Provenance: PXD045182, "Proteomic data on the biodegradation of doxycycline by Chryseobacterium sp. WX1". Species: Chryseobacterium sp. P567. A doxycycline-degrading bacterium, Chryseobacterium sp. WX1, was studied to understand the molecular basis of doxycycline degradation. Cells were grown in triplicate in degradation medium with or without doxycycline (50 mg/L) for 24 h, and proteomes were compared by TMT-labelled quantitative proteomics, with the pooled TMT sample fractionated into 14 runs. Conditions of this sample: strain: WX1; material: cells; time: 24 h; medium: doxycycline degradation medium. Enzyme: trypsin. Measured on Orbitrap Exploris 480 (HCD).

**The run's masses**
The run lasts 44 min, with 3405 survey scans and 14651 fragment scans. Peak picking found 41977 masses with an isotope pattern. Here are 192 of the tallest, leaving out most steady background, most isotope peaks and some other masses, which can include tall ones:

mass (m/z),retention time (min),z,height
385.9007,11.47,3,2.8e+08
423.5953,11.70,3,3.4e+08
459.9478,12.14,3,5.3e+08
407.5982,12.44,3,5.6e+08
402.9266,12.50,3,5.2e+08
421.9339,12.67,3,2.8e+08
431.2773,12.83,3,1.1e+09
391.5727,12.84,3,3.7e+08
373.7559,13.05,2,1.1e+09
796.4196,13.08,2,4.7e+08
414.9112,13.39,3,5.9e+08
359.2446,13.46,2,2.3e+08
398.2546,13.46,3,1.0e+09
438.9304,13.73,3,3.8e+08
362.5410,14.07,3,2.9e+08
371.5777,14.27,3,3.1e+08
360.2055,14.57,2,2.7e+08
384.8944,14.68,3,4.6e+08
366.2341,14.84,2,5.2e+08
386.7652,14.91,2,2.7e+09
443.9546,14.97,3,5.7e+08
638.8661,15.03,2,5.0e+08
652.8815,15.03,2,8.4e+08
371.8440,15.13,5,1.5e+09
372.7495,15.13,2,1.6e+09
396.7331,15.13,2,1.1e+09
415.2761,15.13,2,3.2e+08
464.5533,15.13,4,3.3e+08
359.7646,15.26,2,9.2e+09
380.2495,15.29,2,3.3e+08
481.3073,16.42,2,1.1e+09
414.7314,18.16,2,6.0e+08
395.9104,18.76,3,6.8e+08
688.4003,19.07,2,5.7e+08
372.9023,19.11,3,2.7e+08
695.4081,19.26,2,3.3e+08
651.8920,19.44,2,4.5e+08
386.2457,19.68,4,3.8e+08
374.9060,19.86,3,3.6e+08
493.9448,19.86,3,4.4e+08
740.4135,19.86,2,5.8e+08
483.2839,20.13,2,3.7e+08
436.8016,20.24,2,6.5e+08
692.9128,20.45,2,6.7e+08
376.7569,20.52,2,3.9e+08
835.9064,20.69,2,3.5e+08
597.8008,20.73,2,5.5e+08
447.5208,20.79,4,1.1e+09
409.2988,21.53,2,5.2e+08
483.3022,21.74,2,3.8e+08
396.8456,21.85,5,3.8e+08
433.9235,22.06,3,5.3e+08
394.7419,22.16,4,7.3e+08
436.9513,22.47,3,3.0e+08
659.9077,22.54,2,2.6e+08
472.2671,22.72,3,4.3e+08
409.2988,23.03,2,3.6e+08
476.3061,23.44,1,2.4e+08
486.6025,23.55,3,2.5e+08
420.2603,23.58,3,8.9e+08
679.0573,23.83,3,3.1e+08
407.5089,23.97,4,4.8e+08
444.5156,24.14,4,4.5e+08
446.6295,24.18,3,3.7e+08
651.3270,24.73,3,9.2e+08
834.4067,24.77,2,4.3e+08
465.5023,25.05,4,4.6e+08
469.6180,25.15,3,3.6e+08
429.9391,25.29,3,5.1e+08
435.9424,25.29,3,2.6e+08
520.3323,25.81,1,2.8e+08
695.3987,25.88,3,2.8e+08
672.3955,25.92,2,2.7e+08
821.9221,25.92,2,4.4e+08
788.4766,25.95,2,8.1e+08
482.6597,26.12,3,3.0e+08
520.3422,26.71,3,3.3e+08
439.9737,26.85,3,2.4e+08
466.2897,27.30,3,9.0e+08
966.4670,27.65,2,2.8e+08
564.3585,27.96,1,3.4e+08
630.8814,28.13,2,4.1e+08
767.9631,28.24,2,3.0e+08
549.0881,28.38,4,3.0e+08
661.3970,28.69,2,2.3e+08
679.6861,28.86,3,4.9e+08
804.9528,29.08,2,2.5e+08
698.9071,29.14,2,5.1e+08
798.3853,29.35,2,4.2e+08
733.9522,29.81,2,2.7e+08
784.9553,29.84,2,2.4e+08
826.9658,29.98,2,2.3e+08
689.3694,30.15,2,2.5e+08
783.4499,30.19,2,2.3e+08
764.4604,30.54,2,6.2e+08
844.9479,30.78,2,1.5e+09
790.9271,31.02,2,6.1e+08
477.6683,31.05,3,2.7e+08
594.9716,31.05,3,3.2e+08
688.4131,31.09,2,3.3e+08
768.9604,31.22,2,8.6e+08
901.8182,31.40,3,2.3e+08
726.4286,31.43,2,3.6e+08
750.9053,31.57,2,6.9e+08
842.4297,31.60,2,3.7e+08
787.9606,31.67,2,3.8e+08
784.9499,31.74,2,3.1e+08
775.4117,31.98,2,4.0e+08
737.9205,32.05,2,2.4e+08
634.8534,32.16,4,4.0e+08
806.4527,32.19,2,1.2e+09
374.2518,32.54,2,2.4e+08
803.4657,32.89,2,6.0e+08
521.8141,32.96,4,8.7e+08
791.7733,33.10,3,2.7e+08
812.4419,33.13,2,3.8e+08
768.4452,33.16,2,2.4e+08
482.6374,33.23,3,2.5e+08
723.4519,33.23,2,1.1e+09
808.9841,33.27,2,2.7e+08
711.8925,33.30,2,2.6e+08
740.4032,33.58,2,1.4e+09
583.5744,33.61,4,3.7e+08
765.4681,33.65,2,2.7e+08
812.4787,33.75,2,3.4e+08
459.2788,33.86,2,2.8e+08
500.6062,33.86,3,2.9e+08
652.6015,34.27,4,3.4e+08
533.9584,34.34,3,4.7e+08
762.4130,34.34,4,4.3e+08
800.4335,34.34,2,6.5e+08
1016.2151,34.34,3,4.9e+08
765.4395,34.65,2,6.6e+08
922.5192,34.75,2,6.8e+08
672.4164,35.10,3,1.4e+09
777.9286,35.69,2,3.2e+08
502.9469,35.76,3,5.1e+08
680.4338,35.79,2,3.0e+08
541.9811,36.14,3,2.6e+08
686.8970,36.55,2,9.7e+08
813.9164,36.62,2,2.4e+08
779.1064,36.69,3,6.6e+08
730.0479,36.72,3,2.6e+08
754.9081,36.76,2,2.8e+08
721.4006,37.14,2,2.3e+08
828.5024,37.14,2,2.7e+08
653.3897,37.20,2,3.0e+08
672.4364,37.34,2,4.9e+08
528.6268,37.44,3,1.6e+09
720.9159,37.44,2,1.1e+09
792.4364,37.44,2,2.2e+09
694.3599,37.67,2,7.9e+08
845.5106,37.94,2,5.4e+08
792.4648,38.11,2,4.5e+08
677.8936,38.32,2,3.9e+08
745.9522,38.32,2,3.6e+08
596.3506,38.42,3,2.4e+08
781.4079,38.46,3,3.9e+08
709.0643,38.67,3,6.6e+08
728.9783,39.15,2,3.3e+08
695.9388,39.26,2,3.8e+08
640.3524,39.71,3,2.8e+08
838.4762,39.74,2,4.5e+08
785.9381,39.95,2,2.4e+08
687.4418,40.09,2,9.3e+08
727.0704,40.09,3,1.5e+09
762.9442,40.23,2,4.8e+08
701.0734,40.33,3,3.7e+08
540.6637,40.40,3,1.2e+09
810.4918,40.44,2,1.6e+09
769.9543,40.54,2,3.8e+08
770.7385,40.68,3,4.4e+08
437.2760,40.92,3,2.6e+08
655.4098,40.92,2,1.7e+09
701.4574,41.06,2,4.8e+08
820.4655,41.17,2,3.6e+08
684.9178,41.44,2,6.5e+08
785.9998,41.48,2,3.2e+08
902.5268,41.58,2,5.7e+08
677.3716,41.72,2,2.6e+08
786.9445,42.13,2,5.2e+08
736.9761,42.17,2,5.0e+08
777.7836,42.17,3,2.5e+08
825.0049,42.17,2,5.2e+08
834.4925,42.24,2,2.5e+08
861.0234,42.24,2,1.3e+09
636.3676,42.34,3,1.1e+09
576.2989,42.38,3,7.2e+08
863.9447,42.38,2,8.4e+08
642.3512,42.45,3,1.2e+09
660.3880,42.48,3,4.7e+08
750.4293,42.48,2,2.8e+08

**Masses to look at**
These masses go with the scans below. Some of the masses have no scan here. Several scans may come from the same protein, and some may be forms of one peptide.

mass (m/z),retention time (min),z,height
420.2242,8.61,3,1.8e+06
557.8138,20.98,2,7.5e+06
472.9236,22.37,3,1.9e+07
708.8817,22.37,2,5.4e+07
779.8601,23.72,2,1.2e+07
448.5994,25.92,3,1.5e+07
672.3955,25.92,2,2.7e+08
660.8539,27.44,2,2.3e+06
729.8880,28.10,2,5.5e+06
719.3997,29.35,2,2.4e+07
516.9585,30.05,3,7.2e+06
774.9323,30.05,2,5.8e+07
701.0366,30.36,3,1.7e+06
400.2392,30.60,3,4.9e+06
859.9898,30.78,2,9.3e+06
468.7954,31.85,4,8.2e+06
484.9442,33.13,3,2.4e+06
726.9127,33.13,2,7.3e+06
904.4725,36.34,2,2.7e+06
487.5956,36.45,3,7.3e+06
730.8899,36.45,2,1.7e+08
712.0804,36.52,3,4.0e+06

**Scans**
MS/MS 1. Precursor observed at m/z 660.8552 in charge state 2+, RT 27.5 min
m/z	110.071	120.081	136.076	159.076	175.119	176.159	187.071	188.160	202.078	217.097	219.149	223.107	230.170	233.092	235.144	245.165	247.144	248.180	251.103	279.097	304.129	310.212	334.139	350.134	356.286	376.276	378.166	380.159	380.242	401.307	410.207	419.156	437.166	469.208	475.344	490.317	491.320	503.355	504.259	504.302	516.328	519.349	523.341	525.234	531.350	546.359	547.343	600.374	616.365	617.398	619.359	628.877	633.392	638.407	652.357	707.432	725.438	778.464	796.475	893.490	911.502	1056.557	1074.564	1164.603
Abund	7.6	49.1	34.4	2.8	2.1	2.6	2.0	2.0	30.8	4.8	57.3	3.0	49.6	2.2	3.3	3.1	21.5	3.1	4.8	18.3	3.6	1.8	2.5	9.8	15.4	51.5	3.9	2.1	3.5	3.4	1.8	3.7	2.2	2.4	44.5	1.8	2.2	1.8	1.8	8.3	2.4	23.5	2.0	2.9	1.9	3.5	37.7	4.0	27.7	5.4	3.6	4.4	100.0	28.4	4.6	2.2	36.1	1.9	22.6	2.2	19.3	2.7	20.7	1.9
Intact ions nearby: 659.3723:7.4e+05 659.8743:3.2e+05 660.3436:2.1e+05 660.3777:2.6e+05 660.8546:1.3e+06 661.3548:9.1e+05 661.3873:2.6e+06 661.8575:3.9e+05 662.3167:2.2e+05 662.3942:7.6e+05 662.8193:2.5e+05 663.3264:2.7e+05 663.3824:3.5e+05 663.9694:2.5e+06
Potential peptides: {"FVYDASYVK[+229.1629]": "99%"}
Source protein: SusC/RagA family TonB-linked outer membrane protein (AOB46_06790, A0A0N0IX52, Chryseobacterium indologenes)
Assigned peaks:
219.149 a2
376.276 y1
230.170 intact tag
120.081 immonium F
475.344 y2
725.438 y4
136.076 immonium Y
638.407 y3
796.475 y5
247.144 b2
1074.564 y7
911.502 y6
279.097 internal YD
350.134 internal YDA
251.103 internal SY
378.166 internal VYD
223.107 internal SY-CO
525.234 b4
159.076 internal AS
1056.557 y7-H2O
707.432 y4-H2O
437.166 internal YDAS
233.092 internal SY-H2O
893.490 y6-H2O
187.071 internal DA
778.464 y5-H2O
410.207 b3

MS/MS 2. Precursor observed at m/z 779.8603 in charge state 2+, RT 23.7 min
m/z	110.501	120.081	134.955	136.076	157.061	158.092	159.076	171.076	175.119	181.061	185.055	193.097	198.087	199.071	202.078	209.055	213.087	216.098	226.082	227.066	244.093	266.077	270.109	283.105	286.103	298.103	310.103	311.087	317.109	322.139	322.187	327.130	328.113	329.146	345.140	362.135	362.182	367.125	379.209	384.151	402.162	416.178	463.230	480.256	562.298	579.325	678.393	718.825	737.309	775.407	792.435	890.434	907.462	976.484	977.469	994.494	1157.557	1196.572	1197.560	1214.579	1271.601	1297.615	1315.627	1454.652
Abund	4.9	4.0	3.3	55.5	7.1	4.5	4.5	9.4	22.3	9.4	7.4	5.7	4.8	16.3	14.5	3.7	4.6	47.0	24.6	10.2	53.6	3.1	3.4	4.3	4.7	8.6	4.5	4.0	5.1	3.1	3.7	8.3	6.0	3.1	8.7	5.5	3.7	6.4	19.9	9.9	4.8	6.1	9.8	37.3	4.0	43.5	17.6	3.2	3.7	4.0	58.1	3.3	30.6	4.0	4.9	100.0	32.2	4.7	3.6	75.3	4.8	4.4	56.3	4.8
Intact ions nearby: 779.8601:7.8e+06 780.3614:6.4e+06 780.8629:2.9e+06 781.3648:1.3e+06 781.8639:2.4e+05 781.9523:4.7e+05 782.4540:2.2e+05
Potential peptides: {"NETGYSDNIVSGFR": "75%", "NETGYSDNVISGFR": "20%"}
The order of two neighbouring residues is in doubt.
Source protein: SusC/RagA family TonB-linked outer membrane protein (AOB46_06790, A0A0N0IX52, Chryseobacterium indologenes), if the peptide is right
Assigned peaks under the best match:
994.494 y9
1214.579 y11
792.435 y7
1315.627 y12
136.076 immonium Y
244.093 b2
216.098 a2
1157.557 y10
907.462 y8
226.082 b2-H2O
175.119 y1
379.209 y3
678.393 y6
227.066 b2-NH3
384.151 b4-H2O
345.140 b3
327.130 b3-H2O
328.113 b3-NH3
317.109 internal SDN
977.469 y9-NH3
402.162 b4
1196.572 y11-H2O
158.092 y1-NH3
159.076 internal TG
1297.615 y12-H2O
976.484 y9-H2O
775.407 y7-NH3
120.081 immonium F
362.182 y3-NH3
322.187 y2
1197.560 y11-NH3
890.434 y8-NH3
322.139 internal TGY

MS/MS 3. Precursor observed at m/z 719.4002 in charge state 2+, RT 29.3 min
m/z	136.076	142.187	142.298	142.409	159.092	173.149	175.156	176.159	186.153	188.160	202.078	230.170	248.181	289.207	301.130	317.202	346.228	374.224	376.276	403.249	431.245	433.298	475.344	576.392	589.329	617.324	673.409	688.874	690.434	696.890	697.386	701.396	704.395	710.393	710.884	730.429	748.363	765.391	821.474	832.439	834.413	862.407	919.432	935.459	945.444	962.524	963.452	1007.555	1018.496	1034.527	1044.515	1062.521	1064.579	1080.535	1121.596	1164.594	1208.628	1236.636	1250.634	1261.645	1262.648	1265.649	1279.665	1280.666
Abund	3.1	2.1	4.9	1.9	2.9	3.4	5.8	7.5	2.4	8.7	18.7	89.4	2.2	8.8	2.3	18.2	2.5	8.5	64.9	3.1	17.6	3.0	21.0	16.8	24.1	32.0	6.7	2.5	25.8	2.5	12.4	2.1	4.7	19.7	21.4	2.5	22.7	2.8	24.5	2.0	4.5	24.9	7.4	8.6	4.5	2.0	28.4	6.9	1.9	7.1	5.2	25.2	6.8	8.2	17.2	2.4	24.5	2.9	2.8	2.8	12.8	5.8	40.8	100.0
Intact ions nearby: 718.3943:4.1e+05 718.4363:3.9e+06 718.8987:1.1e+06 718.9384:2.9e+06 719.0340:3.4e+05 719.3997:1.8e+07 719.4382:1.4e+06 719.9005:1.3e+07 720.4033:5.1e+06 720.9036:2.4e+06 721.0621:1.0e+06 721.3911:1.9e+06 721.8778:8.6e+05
Potential peptides: {"[+229.1629]-SGGWMNTVK[+229.1629]": "99%"}
Source protein: Thioredoxin family protein (EU348_01840, A0A411DHY6, Chryseobacterium indologenes)
Assigned peaks:
230.170 intact tag
376.276 y1
617.324 b4
963.452 b7
690.434 y4
1062.521 b8
862.407 b6
821.474 y5
589.329 a4
748.363 b5
710.884 precursor-NH3++
475.344 y2
710.393 precursor-H2O++
317.202 b1
431.245 b3
1121.596 y8
576.392 y3
289.207 a1
935.459 a7
374.224 b2
1034.527 a8
1007.555 y6
1064.579 y7
673.409 y4-NH3
1044.515 b8-H2O
834.413 a6
945.444 b7-H2O
403.249 a3
159.092 immonium W
346.228 a2
301.130 internal GGW

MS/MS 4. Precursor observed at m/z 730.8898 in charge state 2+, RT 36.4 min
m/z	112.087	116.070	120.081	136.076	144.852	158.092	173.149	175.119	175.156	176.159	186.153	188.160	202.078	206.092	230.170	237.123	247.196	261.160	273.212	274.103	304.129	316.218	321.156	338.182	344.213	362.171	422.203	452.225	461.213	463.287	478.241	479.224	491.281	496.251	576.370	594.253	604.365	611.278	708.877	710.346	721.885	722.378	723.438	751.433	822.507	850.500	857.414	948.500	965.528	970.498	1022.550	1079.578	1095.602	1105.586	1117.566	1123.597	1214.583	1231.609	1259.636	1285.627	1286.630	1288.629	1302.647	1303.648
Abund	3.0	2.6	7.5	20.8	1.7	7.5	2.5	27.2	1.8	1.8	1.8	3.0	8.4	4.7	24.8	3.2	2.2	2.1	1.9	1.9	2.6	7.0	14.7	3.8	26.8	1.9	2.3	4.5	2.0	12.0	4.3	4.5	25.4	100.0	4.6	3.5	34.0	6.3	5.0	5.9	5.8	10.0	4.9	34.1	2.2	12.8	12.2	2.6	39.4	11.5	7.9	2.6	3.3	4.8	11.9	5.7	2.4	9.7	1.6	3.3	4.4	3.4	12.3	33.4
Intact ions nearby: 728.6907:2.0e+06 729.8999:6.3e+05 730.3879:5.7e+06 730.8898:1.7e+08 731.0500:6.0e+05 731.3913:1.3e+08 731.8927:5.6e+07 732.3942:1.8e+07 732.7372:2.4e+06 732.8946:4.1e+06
Potential peptides: {"[+229.1629]-NFLFVDGTYR": "99%"}
Source protein: SusC/RagA family TonB-linked outer membrane protein (AOB46_06790, A0A0N0IX52, Chryseobacterium indologenes)
Assigned peaks:
496.251 y4
965.528 b6
751.433 b4
604.365 b3
175.119 y1
344.213 b1
491.281 b2
230.170 intact tag
136.076 immonium Y
321.156 y2-NH3
850.500 b5
857.414 y7
463.287 a2
1117.566 y9
970.498 y8
722.378 precursor-NH3++
1022.550 b7
158.092 y1-NH3
120.081 immonium F
316.218 a1
611.278 y5
710.346 y6
721.885 precursor-H2O++
1123.597 b8
723.438 a4
1105.586 b8-H2O
576.370 a3
479.224 y4-NH3
478.241 y4-H2O
338.182 y2
594.253 y5-NH3
1095.602 a8
112.087 immonium R-NH3
948.500 b6-NH3
422.203 y3-NH3
822.507 a5
261.160 internal FL
362.171 internal FVD
274.103 internal DGT

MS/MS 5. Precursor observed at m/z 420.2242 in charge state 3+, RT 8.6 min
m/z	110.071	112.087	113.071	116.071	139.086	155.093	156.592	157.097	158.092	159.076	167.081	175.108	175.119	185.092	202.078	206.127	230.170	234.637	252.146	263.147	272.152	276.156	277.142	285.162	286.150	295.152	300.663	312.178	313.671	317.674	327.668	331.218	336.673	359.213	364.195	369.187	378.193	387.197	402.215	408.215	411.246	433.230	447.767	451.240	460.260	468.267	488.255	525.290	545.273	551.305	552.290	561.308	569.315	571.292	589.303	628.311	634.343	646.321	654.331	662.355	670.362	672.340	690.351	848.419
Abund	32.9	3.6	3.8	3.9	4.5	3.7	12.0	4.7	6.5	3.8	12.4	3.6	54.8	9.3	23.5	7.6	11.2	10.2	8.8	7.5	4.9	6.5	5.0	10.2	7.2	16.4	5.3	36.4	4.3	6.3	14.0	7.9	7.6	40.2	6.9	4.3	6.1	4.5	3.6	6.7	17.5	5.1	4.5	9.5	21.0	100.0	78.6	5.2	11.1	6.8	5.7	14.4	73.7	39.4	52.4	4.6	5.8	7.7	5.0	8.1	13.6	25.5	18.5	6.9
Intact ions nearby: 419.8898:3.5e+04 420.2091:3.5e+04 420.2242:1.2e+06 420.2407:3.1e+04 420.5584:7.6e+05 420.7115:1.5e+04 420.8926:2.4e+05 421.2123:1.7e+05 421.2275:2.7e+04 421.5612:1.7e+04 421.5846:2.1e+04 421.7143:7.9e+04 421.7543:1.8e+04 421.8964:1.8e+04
Potential peptides: {"[+229.1629]-EETTTGVHR": "99%"}
Source protein: Adenosylhomocysteinase (ahcY, A0A0N0ZYW2, Chryseobacterium indologenes)
Assigned peaks:
468.267 y4
488.255 b2
569.315 y5
175.119 y1
589.303 b3
359.213 b1
571.292 b3-H2O
312.178 y2
110.071 immonium H
672.340 b4-H2O
460.260 a2
690.351 b4
411.246 y3
295.152 y2-NH3
561.308 a3
670.362 y6
156.592 y2++
230.170 intact tag
234.637 y4++
285.162 y5++
451.240 y4-NH3
662.355 a4
331.218 a1
206.127 y3++
848.419 b6
551.305 y5-H2O
158.092 y1-NH3
276.156 y5-H2O++
552.290 y5-NH3
157.097 internal GV
159.076 internal TG
112.087 immonium R-NH3

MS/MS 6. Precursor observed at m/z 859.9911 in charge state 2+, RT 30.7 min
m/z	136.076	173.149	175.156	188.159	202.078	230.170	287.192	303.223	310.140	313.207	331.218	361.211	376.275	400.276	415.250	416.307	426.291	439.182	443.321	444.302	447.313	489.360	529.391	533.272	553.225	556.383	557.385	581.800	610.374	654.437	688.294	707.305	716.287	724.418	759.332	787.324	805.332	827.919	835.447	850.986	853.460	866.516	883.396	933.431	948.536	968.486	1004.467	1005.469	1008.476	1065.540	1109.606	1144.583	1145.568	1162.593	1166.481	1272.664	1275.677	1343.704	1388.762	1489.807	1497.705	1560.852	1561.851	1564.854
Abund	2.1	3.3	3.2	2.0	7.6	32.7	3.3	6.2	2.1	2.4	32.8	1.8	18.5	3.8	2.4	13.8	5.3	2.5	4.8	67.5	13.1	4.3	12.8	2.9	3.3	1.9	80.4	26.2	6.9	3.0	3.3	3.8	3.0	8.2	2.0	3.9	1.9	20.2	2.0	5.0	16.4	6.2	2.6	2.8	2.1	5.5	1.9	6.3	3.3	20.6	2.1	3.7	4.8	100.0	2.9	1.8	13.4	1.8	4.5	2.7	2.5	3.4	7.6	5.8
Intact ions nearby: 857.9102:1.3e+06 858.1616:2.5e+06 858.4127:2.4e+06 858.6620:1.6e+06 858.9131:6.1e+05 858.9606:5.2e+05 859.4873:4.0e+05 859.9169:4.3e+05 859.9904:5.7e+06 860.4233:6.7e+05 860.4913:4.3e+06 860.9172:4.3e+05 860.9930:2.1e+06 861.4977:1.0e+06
Potential peptides: {"[+229.1629]-TILPPDENYAK[+229.1629]": "99%"}
Source protein: SusC/RagA family TonB-linked outer membrane protein (AOB46_06790, A0A0N0IX52, Chryseobacterium indologenes)
Assigned peaks:
1162.593 y8
557.385 b3
444.302 b2
331.218 b1
230.170 intact tag
581.800 y8++
1065.540 y7
376.275 y1
853.460 y5
416.307 a2
1275.677 y9
447.313 y2
529.391 a3
724.418 y4
610.374 y3
303.223 a1
866.516 b6
968.486 y6
426.291 b2-H2O
850.986 precursor-H2O++
1145.568 y8-NH3
1388.762 y10
1144.583 y8-H2O
553.225 internal PPDEN
716.287 internal PPDENY
654.437 b4
533.272 y7++
439.182 internal PPDE
310.140 internal PPD
136.076 immonium Y
1109.606 b8
835.447 y5-H2O
1272.664 b9
1343.704 b10

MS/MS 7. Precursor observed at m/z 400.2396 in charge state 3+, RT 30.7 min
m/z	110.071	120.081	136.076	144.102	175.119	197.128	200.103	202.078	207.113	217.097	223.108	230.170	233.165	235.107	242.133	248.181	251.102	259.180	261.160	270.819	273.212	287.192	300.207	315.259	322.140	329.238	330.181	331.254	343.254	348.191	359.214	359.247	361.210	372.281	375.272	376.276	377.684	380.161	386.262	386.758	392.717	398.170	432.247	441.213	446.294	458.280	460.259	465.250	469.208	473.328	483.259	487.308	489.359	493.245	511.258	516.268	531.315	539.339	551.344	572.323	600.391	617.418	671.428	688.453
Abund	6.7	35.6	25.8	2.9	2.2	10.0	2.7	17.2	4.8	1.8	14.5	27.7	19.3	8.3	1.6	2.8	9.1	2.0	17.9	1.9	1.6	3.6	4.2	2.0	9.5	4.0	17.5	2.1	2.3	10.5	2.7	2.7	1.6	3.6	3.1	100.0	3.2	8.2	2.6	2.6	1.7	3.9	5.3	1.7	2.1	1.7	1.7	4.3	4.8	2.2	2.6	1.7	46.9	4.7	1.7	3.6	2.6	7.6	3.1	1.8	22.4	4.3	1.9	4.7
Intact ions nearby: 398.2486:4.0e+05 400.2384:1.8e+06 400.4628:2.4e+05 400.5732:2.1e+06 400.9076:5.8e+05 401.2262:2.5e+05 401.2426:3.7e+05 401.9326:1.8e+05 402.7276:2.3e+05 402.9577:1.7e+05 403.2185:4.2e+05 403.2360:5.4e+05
Potential peptides: {"IFSYAQLK[+229.1629]": "99%"}
Source protein: SusC/RagA family TonB-linked outer membrane protein (AOB46_06790, A0A0N0IX52, Chryseobacterium indologenes)
Assigned peaks:
376.276 y1
489.359 y2
120.081 immonium F
230.170 intact tag
136.076 immonium Y
600.391 y3-NH3
233.165 a2
261.160 b2
330.181 b3-H2O
223.108 internal SY-CO
348.191 b3
322.140 internal SYA
251.102 internal SY
235.107 internal FS
380.161 internal FSY-H2O
469.208 internal FSYA
207.113 internal FS-CO
688.453 y4
493.245 b4-H2O
617.418 y3
398.170 internal FSY
200.103 internal AQ
359.247 y1-NH3
483.259 a4
671.428 y4-NH3
217.097 internal FS-H2O
511.258 b4

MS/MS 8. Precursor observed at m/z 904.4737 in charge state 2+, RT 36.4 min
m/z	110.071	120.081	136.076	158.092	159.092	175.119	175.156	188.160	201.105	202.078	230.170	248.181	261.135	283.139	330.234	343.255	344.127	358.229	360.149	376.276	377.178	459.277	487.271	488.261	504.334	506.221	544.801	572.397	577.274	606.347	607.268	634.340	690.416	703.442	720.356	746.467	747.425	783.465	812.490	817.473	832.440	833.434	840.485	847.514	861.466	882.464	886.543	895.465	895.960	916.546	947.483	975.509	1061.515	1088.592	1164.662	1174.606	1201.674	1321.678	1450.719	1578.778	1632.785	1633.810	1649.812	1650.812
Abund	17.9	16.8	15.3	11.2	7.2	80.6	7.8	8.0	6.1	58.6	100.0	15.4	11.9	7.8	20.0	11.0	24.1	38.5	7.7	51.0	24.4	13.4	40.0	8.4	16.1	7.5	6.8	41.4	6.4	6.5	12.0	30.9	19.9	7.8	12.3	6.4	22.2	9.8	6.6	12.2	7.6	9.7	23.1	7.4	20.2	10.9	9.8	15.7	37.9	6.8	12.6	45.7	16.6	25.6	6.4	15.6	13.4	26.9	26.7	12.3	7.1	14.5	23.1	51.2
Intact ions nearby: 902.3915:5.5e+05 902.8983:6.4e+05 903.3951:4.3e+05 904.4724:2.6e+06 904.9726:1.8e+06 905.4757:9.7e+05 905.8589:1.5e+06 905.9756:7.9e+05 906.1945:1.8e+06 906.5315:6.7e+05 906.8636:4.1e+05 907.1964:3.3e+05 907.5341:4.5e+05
Potential peptides: {"[+229.1629]-QEFLNNIITESDR": "99%"}
Source protein: histidine kinase (EG352_00430, A0AAD0YRY3, Chryseobacterium indologenes)
Assigned peaks:
230.170 intact tag
175.119 y1
975.509 b6
487.271 b2
358.229 b1
895.960 precursor-NH3++
634.340 b3
1321.678 y11
1450.719 y12
1088.592 b7
377.178 y3
747.425 b4
861.466 b5
330.234 a1
120.081 immonium F
1061.515 y9
895.465 precursor-H2O++
1174.606 y10
459.277 a2
1201.674 b8
947.483 y8
720.356 y6
607.268 y5
158.092 y1-NH3
833.434 y7
360.149 y3-NH3
506.221 y4
606.347 a3

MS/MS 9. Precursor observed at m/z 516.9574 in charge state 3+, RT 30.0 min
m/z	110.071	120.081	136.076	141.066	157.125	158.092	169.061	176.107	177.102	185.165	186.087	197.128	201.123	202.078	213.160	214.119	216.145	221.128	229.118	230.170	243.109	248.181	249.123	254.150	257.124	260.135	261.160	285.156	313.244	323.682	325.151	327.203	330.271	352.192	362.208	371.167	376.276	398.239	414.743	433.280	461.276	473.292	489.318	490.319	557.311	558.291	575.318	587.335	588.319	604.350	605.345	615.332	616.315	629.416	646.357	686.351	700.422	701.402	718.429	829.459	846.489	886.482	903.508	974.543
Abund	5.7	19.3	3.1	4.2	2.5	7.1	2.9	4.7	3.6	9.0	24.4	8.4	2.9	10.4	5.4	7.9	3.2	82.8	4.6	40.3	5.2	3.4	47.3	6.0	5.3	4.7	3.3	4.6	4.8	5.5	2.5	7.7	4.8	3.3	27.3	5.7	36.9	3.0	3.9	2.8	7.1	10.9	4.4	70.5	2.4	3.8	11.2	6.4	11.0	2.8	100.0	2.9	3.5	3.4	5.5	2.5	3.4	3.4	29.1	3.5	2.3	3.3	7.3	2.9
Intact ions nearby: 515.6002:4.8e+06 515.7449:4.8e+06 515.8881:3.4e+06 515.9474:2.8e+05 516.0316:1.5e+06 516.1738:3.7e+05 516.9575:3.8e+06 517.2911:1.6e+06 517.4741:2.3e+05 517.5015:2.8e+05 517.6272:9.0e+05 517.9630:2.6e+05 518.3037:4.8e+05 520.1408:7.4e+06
Potential peptides: {"TFLVNAGQIDNK[+229.1629]": "99%"}
Source protein: SusC/RagA family TonB-linked outer membrane protein (AOB46_06790, A0A0N0IX52, Chryseobacterium indologenes)
Assigned peaks:
605.345 y3
221.128 a2
490.319 y2
249.123 b2
230.170 intact tag
376.276 y1
718.429 y4
362.208 b3
186.087 internal NA
120.081 immonium F
575.318 b5
588.319 y3-NH3
473.292 y2-NH3
185.165 internal LV-CO
214.119 internal VN
327.203 internal LVN
903.508 y6
461.276 b4
158.092 internal NA-CO
587.335 y3-H2O
371.167 internal NAGQ
646.357 b6
213.160 internal LV
257.124 internal AGQ
243.109 internal NAG
229.118 internal ID
285.156 internal VNA
414.743 y5-H2O++
558.291 b5-NH3
829.459 y5-NH3
701.402 y4-NH3
700.422 y4-H2O
886.482 y6-NH3
261.160 internal FL
398.239 internal LVNA
974.543 y7
201.123 internal ID-CO
433.280 a4
686.351 b7-NH3
557.311 b5-H2O
846.489 y5

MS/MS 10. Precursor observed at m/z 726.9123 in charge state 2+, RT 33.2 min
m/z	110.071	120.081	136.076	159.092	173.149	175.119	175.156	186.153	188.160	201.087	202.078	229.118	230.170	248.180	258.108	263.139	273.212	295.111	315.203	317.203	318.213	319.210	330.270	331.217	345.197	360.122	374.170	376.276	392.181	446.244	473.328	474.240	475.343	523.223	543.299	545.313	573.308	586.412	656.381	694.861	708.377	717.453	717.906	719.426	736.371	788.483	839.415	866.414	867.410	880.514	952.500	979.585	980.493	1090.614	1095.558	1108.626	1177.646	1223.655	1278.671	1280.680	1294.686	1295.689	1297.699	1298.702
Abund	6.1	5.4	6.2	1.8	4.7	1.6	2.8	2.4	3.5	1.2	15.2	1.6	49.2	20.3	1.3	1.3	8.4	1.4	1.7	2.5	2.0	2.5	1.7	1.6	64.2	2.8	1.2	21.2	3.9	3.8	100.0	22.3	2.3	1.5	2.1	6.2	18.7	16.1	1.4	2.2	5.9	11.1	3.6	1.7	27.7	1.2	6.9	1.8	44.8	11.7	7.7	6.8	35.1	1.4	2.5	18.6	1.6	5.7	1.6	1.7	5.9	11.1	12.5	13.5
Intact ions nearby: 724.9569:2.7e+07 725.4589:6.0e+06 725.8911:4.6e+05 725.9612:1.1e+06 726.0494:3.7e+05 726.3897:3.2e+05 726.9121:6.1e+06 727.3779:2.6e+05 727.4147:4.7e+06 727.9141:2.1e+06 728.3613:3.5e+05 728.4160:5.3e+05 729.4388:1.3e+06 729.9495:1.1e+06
Potential peptides: {"[+229.1629]-N[+0.9840]EVYMLPK[+229.1629]": "99%"}
Source protein: Adenosylhomocysteinase (ahcY, A0A0N0ZYW2, Chryseobacterium indologenes)
Assigned peaks:
473.328 y2
345.197 b1
230.170 intact tag
867.410 b5
980.493 b6
736.371 b4
474.240 b2
376.276 y1
573.308 b3
1108.626 y7
586.412 y3
880.514 y5
717.453 y4
952.500 a6
839.415 a5
979.585 y6
545.313 a3
136.076 immonium Y
708.377 a4
392.181 internal EVY
446.244 a2
717.906 precursor-H2O++
317.203 a1
229.118 internal EV
523.223 internal EVYM
1090.614 y7-H2O
295.111 internal YM
263.139 internal VY
374.170 internal EVY-H2O

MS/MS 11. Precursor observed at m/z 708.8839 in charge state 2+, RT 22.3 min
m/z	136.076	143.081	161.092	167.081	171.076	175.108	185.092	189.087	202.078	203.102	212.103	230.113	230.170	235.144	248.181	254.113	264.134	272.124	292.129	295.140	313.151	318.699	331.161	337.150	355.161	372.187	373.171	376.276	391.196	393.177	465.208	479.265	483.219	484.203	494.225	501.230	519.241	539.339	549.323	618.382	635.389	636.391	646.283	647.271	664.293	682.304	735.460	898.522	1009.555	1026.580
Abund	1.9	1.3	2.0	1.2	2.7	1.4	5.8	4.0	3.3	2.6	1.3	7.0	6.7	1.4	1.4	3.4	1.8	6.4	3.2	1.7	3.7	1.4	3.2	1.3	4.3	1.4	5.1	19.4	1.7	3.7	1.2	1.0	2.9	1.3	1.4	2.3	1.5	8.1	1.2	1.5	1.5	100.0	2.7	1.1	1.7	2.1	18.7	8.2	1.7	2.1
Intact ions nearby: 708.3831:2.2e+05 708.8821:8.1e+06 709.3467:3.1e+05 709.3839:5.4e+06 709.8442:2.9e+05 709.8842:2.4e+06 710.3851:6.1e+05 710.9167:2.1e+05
Potential peptides: {"STTTQYVPYK[+229.1629]": "99%"}
Source protein: Adenosylhomocysteinase (ahcY, A0A0N0ZYW2, Chryseobacterium indologenes)
Assigned peaks:
636.391 y3
376.276 y1
735.460 y4
898.522 y5
539.339 y2
230.113 internal TQ
230.170 intact tag
272.124 b3-H2O
185.092 internal TT-H2O
373.171 b4-H2O
189.087 b2
313.151 internal TTQ-H2O
393.177 internal TQY
331.161 internal TTQ
292.129 internal QY
171.076 b2-H2O
203.102 internal TT
501.230 b5-H2O
682.304 b6
1026.580 y6
161.092 a2
136.076 immonium Y
264.134 internal QY-CO
1009.555 y6-NH3
664.293 b6-H2O
391.196 internal QYV
618.382 y3-H2O
519.241 b5
175.108 internal TT-CO
494.225 internal TTQY
212.103 internal TQ-H2O

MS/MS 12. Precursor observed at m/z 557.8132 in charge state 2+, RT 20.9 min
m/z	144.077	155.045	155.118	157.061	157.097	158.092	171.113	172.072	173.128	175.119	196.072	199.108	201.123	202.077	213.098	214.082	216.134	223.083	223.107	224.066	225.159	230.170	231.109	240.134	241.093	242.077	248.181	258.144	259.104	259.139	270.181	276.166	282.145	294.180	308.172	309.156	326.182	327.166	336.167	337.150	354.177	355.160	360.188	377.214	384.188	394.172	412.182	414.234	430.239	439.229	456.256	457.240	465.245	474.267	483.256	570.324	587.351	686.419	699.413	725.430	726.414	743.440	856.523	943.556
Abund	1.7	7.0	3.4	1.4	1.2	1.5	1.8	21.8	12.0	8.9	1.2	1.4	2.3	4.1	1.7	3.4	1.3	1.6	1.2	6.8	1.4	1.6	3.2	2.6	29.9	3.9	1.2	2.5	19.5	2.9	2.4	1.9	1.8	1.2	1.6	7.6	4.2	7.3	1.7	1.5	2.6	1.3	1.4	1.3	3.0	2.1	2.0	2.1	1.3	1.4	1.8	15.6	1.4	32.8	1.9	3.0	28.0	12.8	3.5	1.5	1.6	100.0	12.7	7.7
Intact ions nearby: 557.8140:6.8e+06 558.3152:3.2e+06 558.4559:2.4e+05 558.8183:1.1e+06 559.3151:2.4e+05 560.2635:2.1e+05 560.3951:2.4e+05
Potential peptides: {"GNSIGVLPTTR": "99%"}
Source protein: SusC/RagA family TonB-linked outer membrane protein (AOB46_06790, A0A0N0IX52, Chryseobacterium indologenes)
Assigned peaks:
743.440 y7
474.267 y4
241.093 b3-H2O
587.351 y5
172.072 b2
259.104 b3
457.240 y4-NH3
686.419 y6
856.523 y8
173.128 internal SI-CO
175.119 y1
943.556 y9
155.045 b2-NH3
242.077 b3-NH3
231.109 a3
570.324 y5-NH3
259.139 y2-NH3
240.134 internal SIG-H2O
354.177 b4-H2O
258.144 internal SIG
270.181 internal IGV
201.123 internal SI
412.182 b5-NH3
276.166 y2
171.113 internal IG
456.256 y4-H2O
144.077 a2
726.414 y7-NH3
158.092 y1-NH3
725.430 y7-H2O
199.108 internal PT
360.188 y3-NH3
377.214 y3
355.160 b4-NH3
294.180 y5++
157.097 internal GV

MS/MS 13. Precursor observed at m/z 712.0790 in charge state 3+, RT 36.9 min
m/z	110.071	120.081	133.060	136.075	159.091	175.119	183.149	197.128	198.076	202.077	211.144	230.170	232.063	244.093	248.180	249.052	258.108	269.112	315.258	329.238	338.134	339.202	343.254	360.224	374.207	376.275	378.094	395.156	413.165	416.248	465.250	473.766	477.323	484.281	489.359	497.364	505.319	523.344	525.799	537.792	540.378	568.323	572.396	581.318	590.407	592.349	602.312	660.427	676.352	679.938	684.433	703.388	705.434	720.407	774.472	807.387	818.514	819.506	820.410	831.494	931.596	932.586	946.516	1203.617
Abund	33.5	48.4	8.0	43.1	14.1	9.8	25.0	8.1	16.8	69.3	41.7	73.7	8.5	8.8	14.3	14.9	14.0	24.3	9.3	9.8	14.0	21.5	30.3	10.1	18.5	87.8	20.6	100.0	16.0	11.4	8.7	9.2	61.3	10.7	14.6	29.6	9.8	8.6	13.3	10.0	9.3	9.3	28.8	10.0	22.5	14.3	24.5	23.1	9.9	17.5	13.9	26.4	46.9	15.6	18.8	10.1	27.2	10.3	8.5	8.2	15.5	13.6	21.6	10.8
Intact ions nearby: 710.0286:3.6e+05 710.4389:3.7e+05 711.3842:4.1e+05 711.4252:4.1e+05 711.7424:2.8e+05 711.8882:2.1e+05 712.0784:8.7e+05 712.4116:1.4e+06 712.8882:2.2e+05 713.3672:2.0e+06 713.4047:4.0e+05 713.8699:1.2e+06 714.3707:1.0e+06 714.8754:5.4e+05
Potential peptides: {"[+229.1629]-LHASVFTTLTLQDTK[+229.1629] at M+1": "40%"}
Source protein: SusC/RagA family TonB-linked outer membrane protein (AOB46_06790, A0A0N0IX52, Chryseobacterium indologenes), if the peptide is right
Assigned peaks:
376.275 y1
230.170 intact tag
477.323 y2
120.081 immonium F
110.071 immonium H
343.254 b1
703.388 y4-NH3
720.407 y4
592.349 y3
484.281 b7-H2O++
360.224 b5-H2O++
315.258 a1

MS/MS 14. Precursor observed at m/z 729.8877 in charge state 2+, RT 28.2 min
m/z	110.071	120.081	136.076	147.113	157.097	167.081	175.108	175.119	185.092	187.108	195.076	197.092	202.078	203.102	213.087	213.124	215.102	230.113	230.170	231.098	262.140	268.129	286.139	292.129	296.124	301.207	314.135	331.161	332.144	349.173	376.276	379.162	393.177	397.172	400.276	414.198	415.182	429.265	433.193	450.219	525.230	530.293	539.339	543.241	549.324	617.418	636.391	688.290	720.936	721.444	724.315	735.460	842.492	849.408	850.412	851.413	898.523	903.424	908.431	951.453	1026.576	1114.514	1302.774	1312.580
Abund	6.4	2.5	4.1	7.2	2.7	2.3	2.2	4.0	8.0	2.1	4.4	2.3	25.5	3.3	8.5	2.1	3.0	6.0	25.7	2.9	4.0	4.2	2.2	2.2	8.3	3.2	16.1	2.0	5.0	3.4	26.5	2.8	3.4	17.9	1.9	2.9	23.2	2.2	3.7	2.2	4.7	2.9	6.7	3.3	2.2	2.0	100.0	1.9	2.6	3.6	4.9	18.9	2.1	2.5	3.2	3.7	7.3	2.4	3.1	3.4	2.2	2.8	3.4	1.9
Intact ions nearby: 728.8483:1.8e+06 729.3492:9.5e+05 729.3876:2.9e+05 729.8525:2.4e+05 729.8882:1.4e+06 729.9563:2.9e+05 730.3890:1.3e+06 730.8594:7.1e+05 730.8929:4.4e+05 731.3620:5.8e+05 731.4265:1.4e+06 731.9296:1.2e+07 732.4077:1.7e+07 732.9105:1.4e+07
Compared with scan 11, this peptide measures about 42.01 Da heavier. Shared peaks include that scan's y1, y2, y3, y4, y5 and y6. Shifted by that mass: scan 11's b2 to 231.098, b6 to 724.315.
Potential peptides: {"[+42.0106]-STTTQYVPYK[+229.1629]": "99%"}
Source protein: Adenosylhomocysteinase (ahcY, A0A0N0ZYW2, Chryseobacterium indologenes)
Assigned peaks:
636.391 y3
376.276 y1
230.170 intact tag
415.182 b4-H2O
735.460 y4
314.135 b3-H2O
213.087 b2-H2O
898.523 y5
539.339 y2
230.113 internal TQ
332.144 b3
724.315 b6
136.076 immonium Y
433.193 b4
393.177 internal TQY
203.102 a2
543.241 b5-H2O
231.098 b2
292.129 internal QY
1026.576 y6
331.161 internal TTQ

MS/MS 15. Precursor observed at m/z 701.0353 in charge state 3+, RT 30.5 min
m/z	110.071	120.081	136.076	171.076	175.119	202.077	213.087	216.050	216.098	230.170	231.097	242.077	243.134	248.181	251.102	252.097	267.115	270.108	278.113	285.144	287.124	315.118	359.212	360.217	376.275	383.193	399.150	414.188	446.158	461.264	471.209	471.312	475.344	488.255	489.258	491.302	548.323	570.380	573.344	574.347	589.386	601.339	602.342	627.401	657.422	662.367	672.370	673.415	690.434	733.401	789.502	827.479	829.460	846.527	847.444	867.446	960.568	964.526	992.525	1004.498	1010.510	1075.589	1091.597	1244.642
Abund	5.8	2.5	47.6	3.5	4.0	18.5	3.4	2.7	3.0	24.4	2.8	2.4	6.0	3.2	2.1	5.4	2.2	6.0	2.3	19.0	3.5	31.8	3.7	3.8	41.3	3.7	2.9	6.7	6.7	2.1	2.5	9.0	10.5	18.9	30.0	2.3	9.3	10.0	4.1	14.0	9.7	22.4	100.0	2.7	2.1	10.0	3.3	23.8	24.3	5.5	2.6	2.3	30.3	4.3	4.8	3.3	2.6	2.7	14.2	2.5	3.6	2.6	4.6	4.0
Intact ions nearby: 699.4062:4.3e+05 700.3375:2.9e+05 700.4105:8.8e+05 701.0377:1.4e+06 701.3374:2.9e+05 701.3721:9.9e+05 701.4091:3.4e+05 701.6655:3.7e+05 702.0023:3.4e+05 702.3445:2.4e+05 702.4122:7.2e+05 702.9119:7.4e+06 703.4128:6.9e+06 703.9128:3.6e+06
Potential peptides: {"[+229.1629]-GALVGSDYVYNANGDK[+229.1629]": "99%"}
Source protein: SusC/RagA family TonB-linked outer membrane protein (AOB46_06790, A0A0N0IX52, Chryseobacterium indologenes)
Assigned peaks:
136.076 immonium Y
376.275 y1
829.460 b7
230.170 intact tag
992.525 b8
570.380 b4
662.367 y4
548.323 y3
471.312 b3
733.401 y5
847.444 y6
1091.597 b9
1010.510 y7
627.401 b5
964.526 a8
491.302 y2

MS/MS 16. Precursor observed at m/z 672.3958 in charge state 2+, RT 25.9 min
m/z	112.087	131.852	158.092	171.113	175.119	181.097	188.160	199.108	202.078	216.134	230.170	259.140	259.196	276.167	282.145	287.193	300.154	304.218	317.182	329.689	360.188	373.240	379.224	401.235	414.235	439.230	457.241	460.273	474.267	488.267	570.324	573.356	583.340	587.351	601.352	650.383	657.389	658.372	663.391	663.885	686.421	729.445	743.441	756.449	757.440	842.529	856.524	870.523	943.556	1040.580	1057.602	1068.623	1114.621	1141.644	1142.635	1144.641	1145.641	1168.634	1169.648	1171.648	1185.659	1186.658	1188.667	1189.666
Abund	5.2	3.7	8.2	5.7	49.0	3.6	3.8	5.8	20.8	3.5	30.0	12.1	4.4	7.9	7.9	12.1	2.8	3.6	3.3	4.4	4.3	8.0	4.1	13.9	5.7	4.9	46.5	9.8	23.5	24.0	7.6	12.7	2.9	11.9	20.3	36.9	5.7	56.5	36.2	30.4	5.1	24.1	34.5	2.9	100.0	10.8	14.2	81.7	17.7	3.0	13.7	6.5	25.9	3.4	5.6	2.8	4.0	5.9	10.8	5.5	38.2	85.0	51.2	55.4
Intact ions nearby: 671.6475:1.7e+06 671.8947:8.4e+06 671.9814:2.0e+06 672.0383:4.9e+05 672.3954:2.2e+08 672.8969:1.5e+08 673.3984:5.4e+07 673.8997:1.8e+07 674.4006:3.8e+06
Compared with scan 12, the neutral mass is about 229.17 Da heavier. Shared peaks include that scan's y1, y2, y4, y5, y6, y7, y8 and y9. Moved by the same mass: that scan's b2 to 401.235, b3 to 488.267.
Potential peptides: {"[+229.1629]-GNSIGVLPTTR": "99%"}
Source protein: SusC/RagA family TonB-linked outer membrane protein (AOB46_06790, A0A0N0IX52, Chryseobacterium indologenes)
Assigned peaks:
757.440 b6
870.523 b7
658.372 b5
175.119 y1
457.241 y4-NH3
663.391 precursor-H2O++
743.441 y7
663.885 precursor-NH3++
230.170 intact tag
729.445 a6
488.267 b3
474.267 y4
601.352 b4
943.556 y9
856.524 y8
401.235 b2
1057.602 y10
573.356 a4
287.193 b1
259.140 y2-NH3
587.351 y5
842.529 a7
460.273 a3
158.092 y1-NH3
373.240 a2
276.167 y2
282.145 internal PTT-H2O
570.324 y5-NH3
1068.623 b9
199.108 internal PT
171.113 internal IG
112.087 immonium R-NH3
686.421 y6
259.196 a1
360.188 y3-NH3
181.097 internal PT-H2O
1040.580 y10-NH3
583.340 b4-H2O
300.154 internal PTT

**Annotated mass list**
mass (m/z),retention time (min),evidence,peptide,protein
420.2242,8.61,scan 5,[+229.1629]-EETTTGVHR,ahcY
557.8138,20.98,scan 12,GNSIGVLPTTR,SusC/RagA family TonB-linked outer membrane protein (A0A0N0IX52)
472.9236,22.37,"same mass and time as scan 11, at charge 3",STTTQYVPYK[+229.1629],ahcY
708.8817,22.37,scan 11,STTTQYVPYK[+229.1629],ahcY
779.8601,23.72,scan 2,NETGYSDNIVSGFR (uncertain),"SusC/RagA family TonB-linked outer membrane protein (A0A0N0IX52), if the peptide is right"
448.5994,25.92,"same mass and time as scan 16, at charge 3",[+229.1629]-GNSIGVLPTTR,SusC/RagA family TonB-linked outer membrane protein (A0A0N0IX52)
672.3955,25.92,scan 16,[+229.1629]-GNSIGVLPTTR,SusC/RagA family TonB-linked outer membrane protein (A0A0N0IX52)
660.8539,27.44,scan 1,FVYDASYVK[+229.1629],SusC/RagA family TonB-linked outer membrane protein (A0A0N0IX52)
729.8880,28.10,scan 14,[+42.0106]-STTTQYVPYK[+229.1629],ahcY
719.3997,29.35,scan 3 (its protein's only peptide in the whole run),[+229.1629]-SGGWMNTVK[+229.1629],Thioredoxin family protein (A0A411DHY6) (rests on one peptide)
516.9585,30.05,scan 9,TFLVNAGQIDNK[+229.1629],SusC/RagA family TonB-linked outer membrane protein (A0A0N0IX52)
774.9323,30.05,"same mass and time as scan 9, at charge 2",TFLVNAGQIDNK[+229.1629],SusC/RagA family TonB-linked outer membrane protein (A0A0N0IX52)
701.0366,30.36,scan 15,[+229.1629]-GALVGSDYVYNANGDK[+229.1629],SusC/RagA family TonB-linked outer membrane protein (A0A0N0IX52)
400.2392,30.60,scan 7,IFSYAQLK[+229.1629],SusC/RagA family TonB-linked outer membrane protein (A0A0N0IX52)
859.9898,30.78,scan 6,[+229.1629]-TILPPDENYAK[+229.1629],SusC/RagA family TonB-linked outer membrane protein (A0A0N0IX52)
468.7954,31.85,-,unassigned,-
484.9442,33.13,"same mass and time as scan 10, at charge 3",[+229.1629]-N[+0.9840]EVYMLPK[+229.1629],ahcY
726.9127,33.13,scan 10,[+229.1629]-N[+0.9840]EVYMLPK[+229.1629],ahcY
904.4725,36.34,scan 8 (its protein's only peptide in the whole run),[+229.1629]-QEFLNNIITESDR,histidine kinase (A0AAD0YRY3) (rests on one peptide)
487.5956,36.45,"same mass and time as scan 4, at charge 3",[+229.1629]-NFLFVDGTYR,SusC/RagA family TonB-linked outer membrane protein (A0A0N0IX52)
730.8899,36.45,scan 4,[+229.1629]-NFLFVDGTYR,SusC/RagA family TonB-linked outer membrane protein (A0A0N0IX52)
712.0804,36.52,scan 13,[+229.1629]-LHASVFTTLTLQDTK[+229.1629] at M+1 (only a guess),"SusC/RagA family TonB-linked outer membrane protein (A0A0N0IX52), if the peptide is right"

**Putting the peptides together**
- Scans 1, 4, 6, 7, 9, 12, 15 and 16: 7 peptides of SusC/RagA family TonB-linked outer membrane protein (AOB46_06790, A0A0N0IX52, Chryseobacterium indologenes). These scans cover residues 418-425, 537-547, 563-572, 699-710, 771-786, 898-906 and 962-972 of its 982 residues. Scans 2 and 13 may belong here too.
- Scans 5, 10, 11 and 14: 3 peptides of Adenosylhomocysteinase (ahcY, A0A0N0ZYW2, Chryseobacterium indologenes). These scans cover residues 2-11, 160-168 and 386-393 of its 437 residues.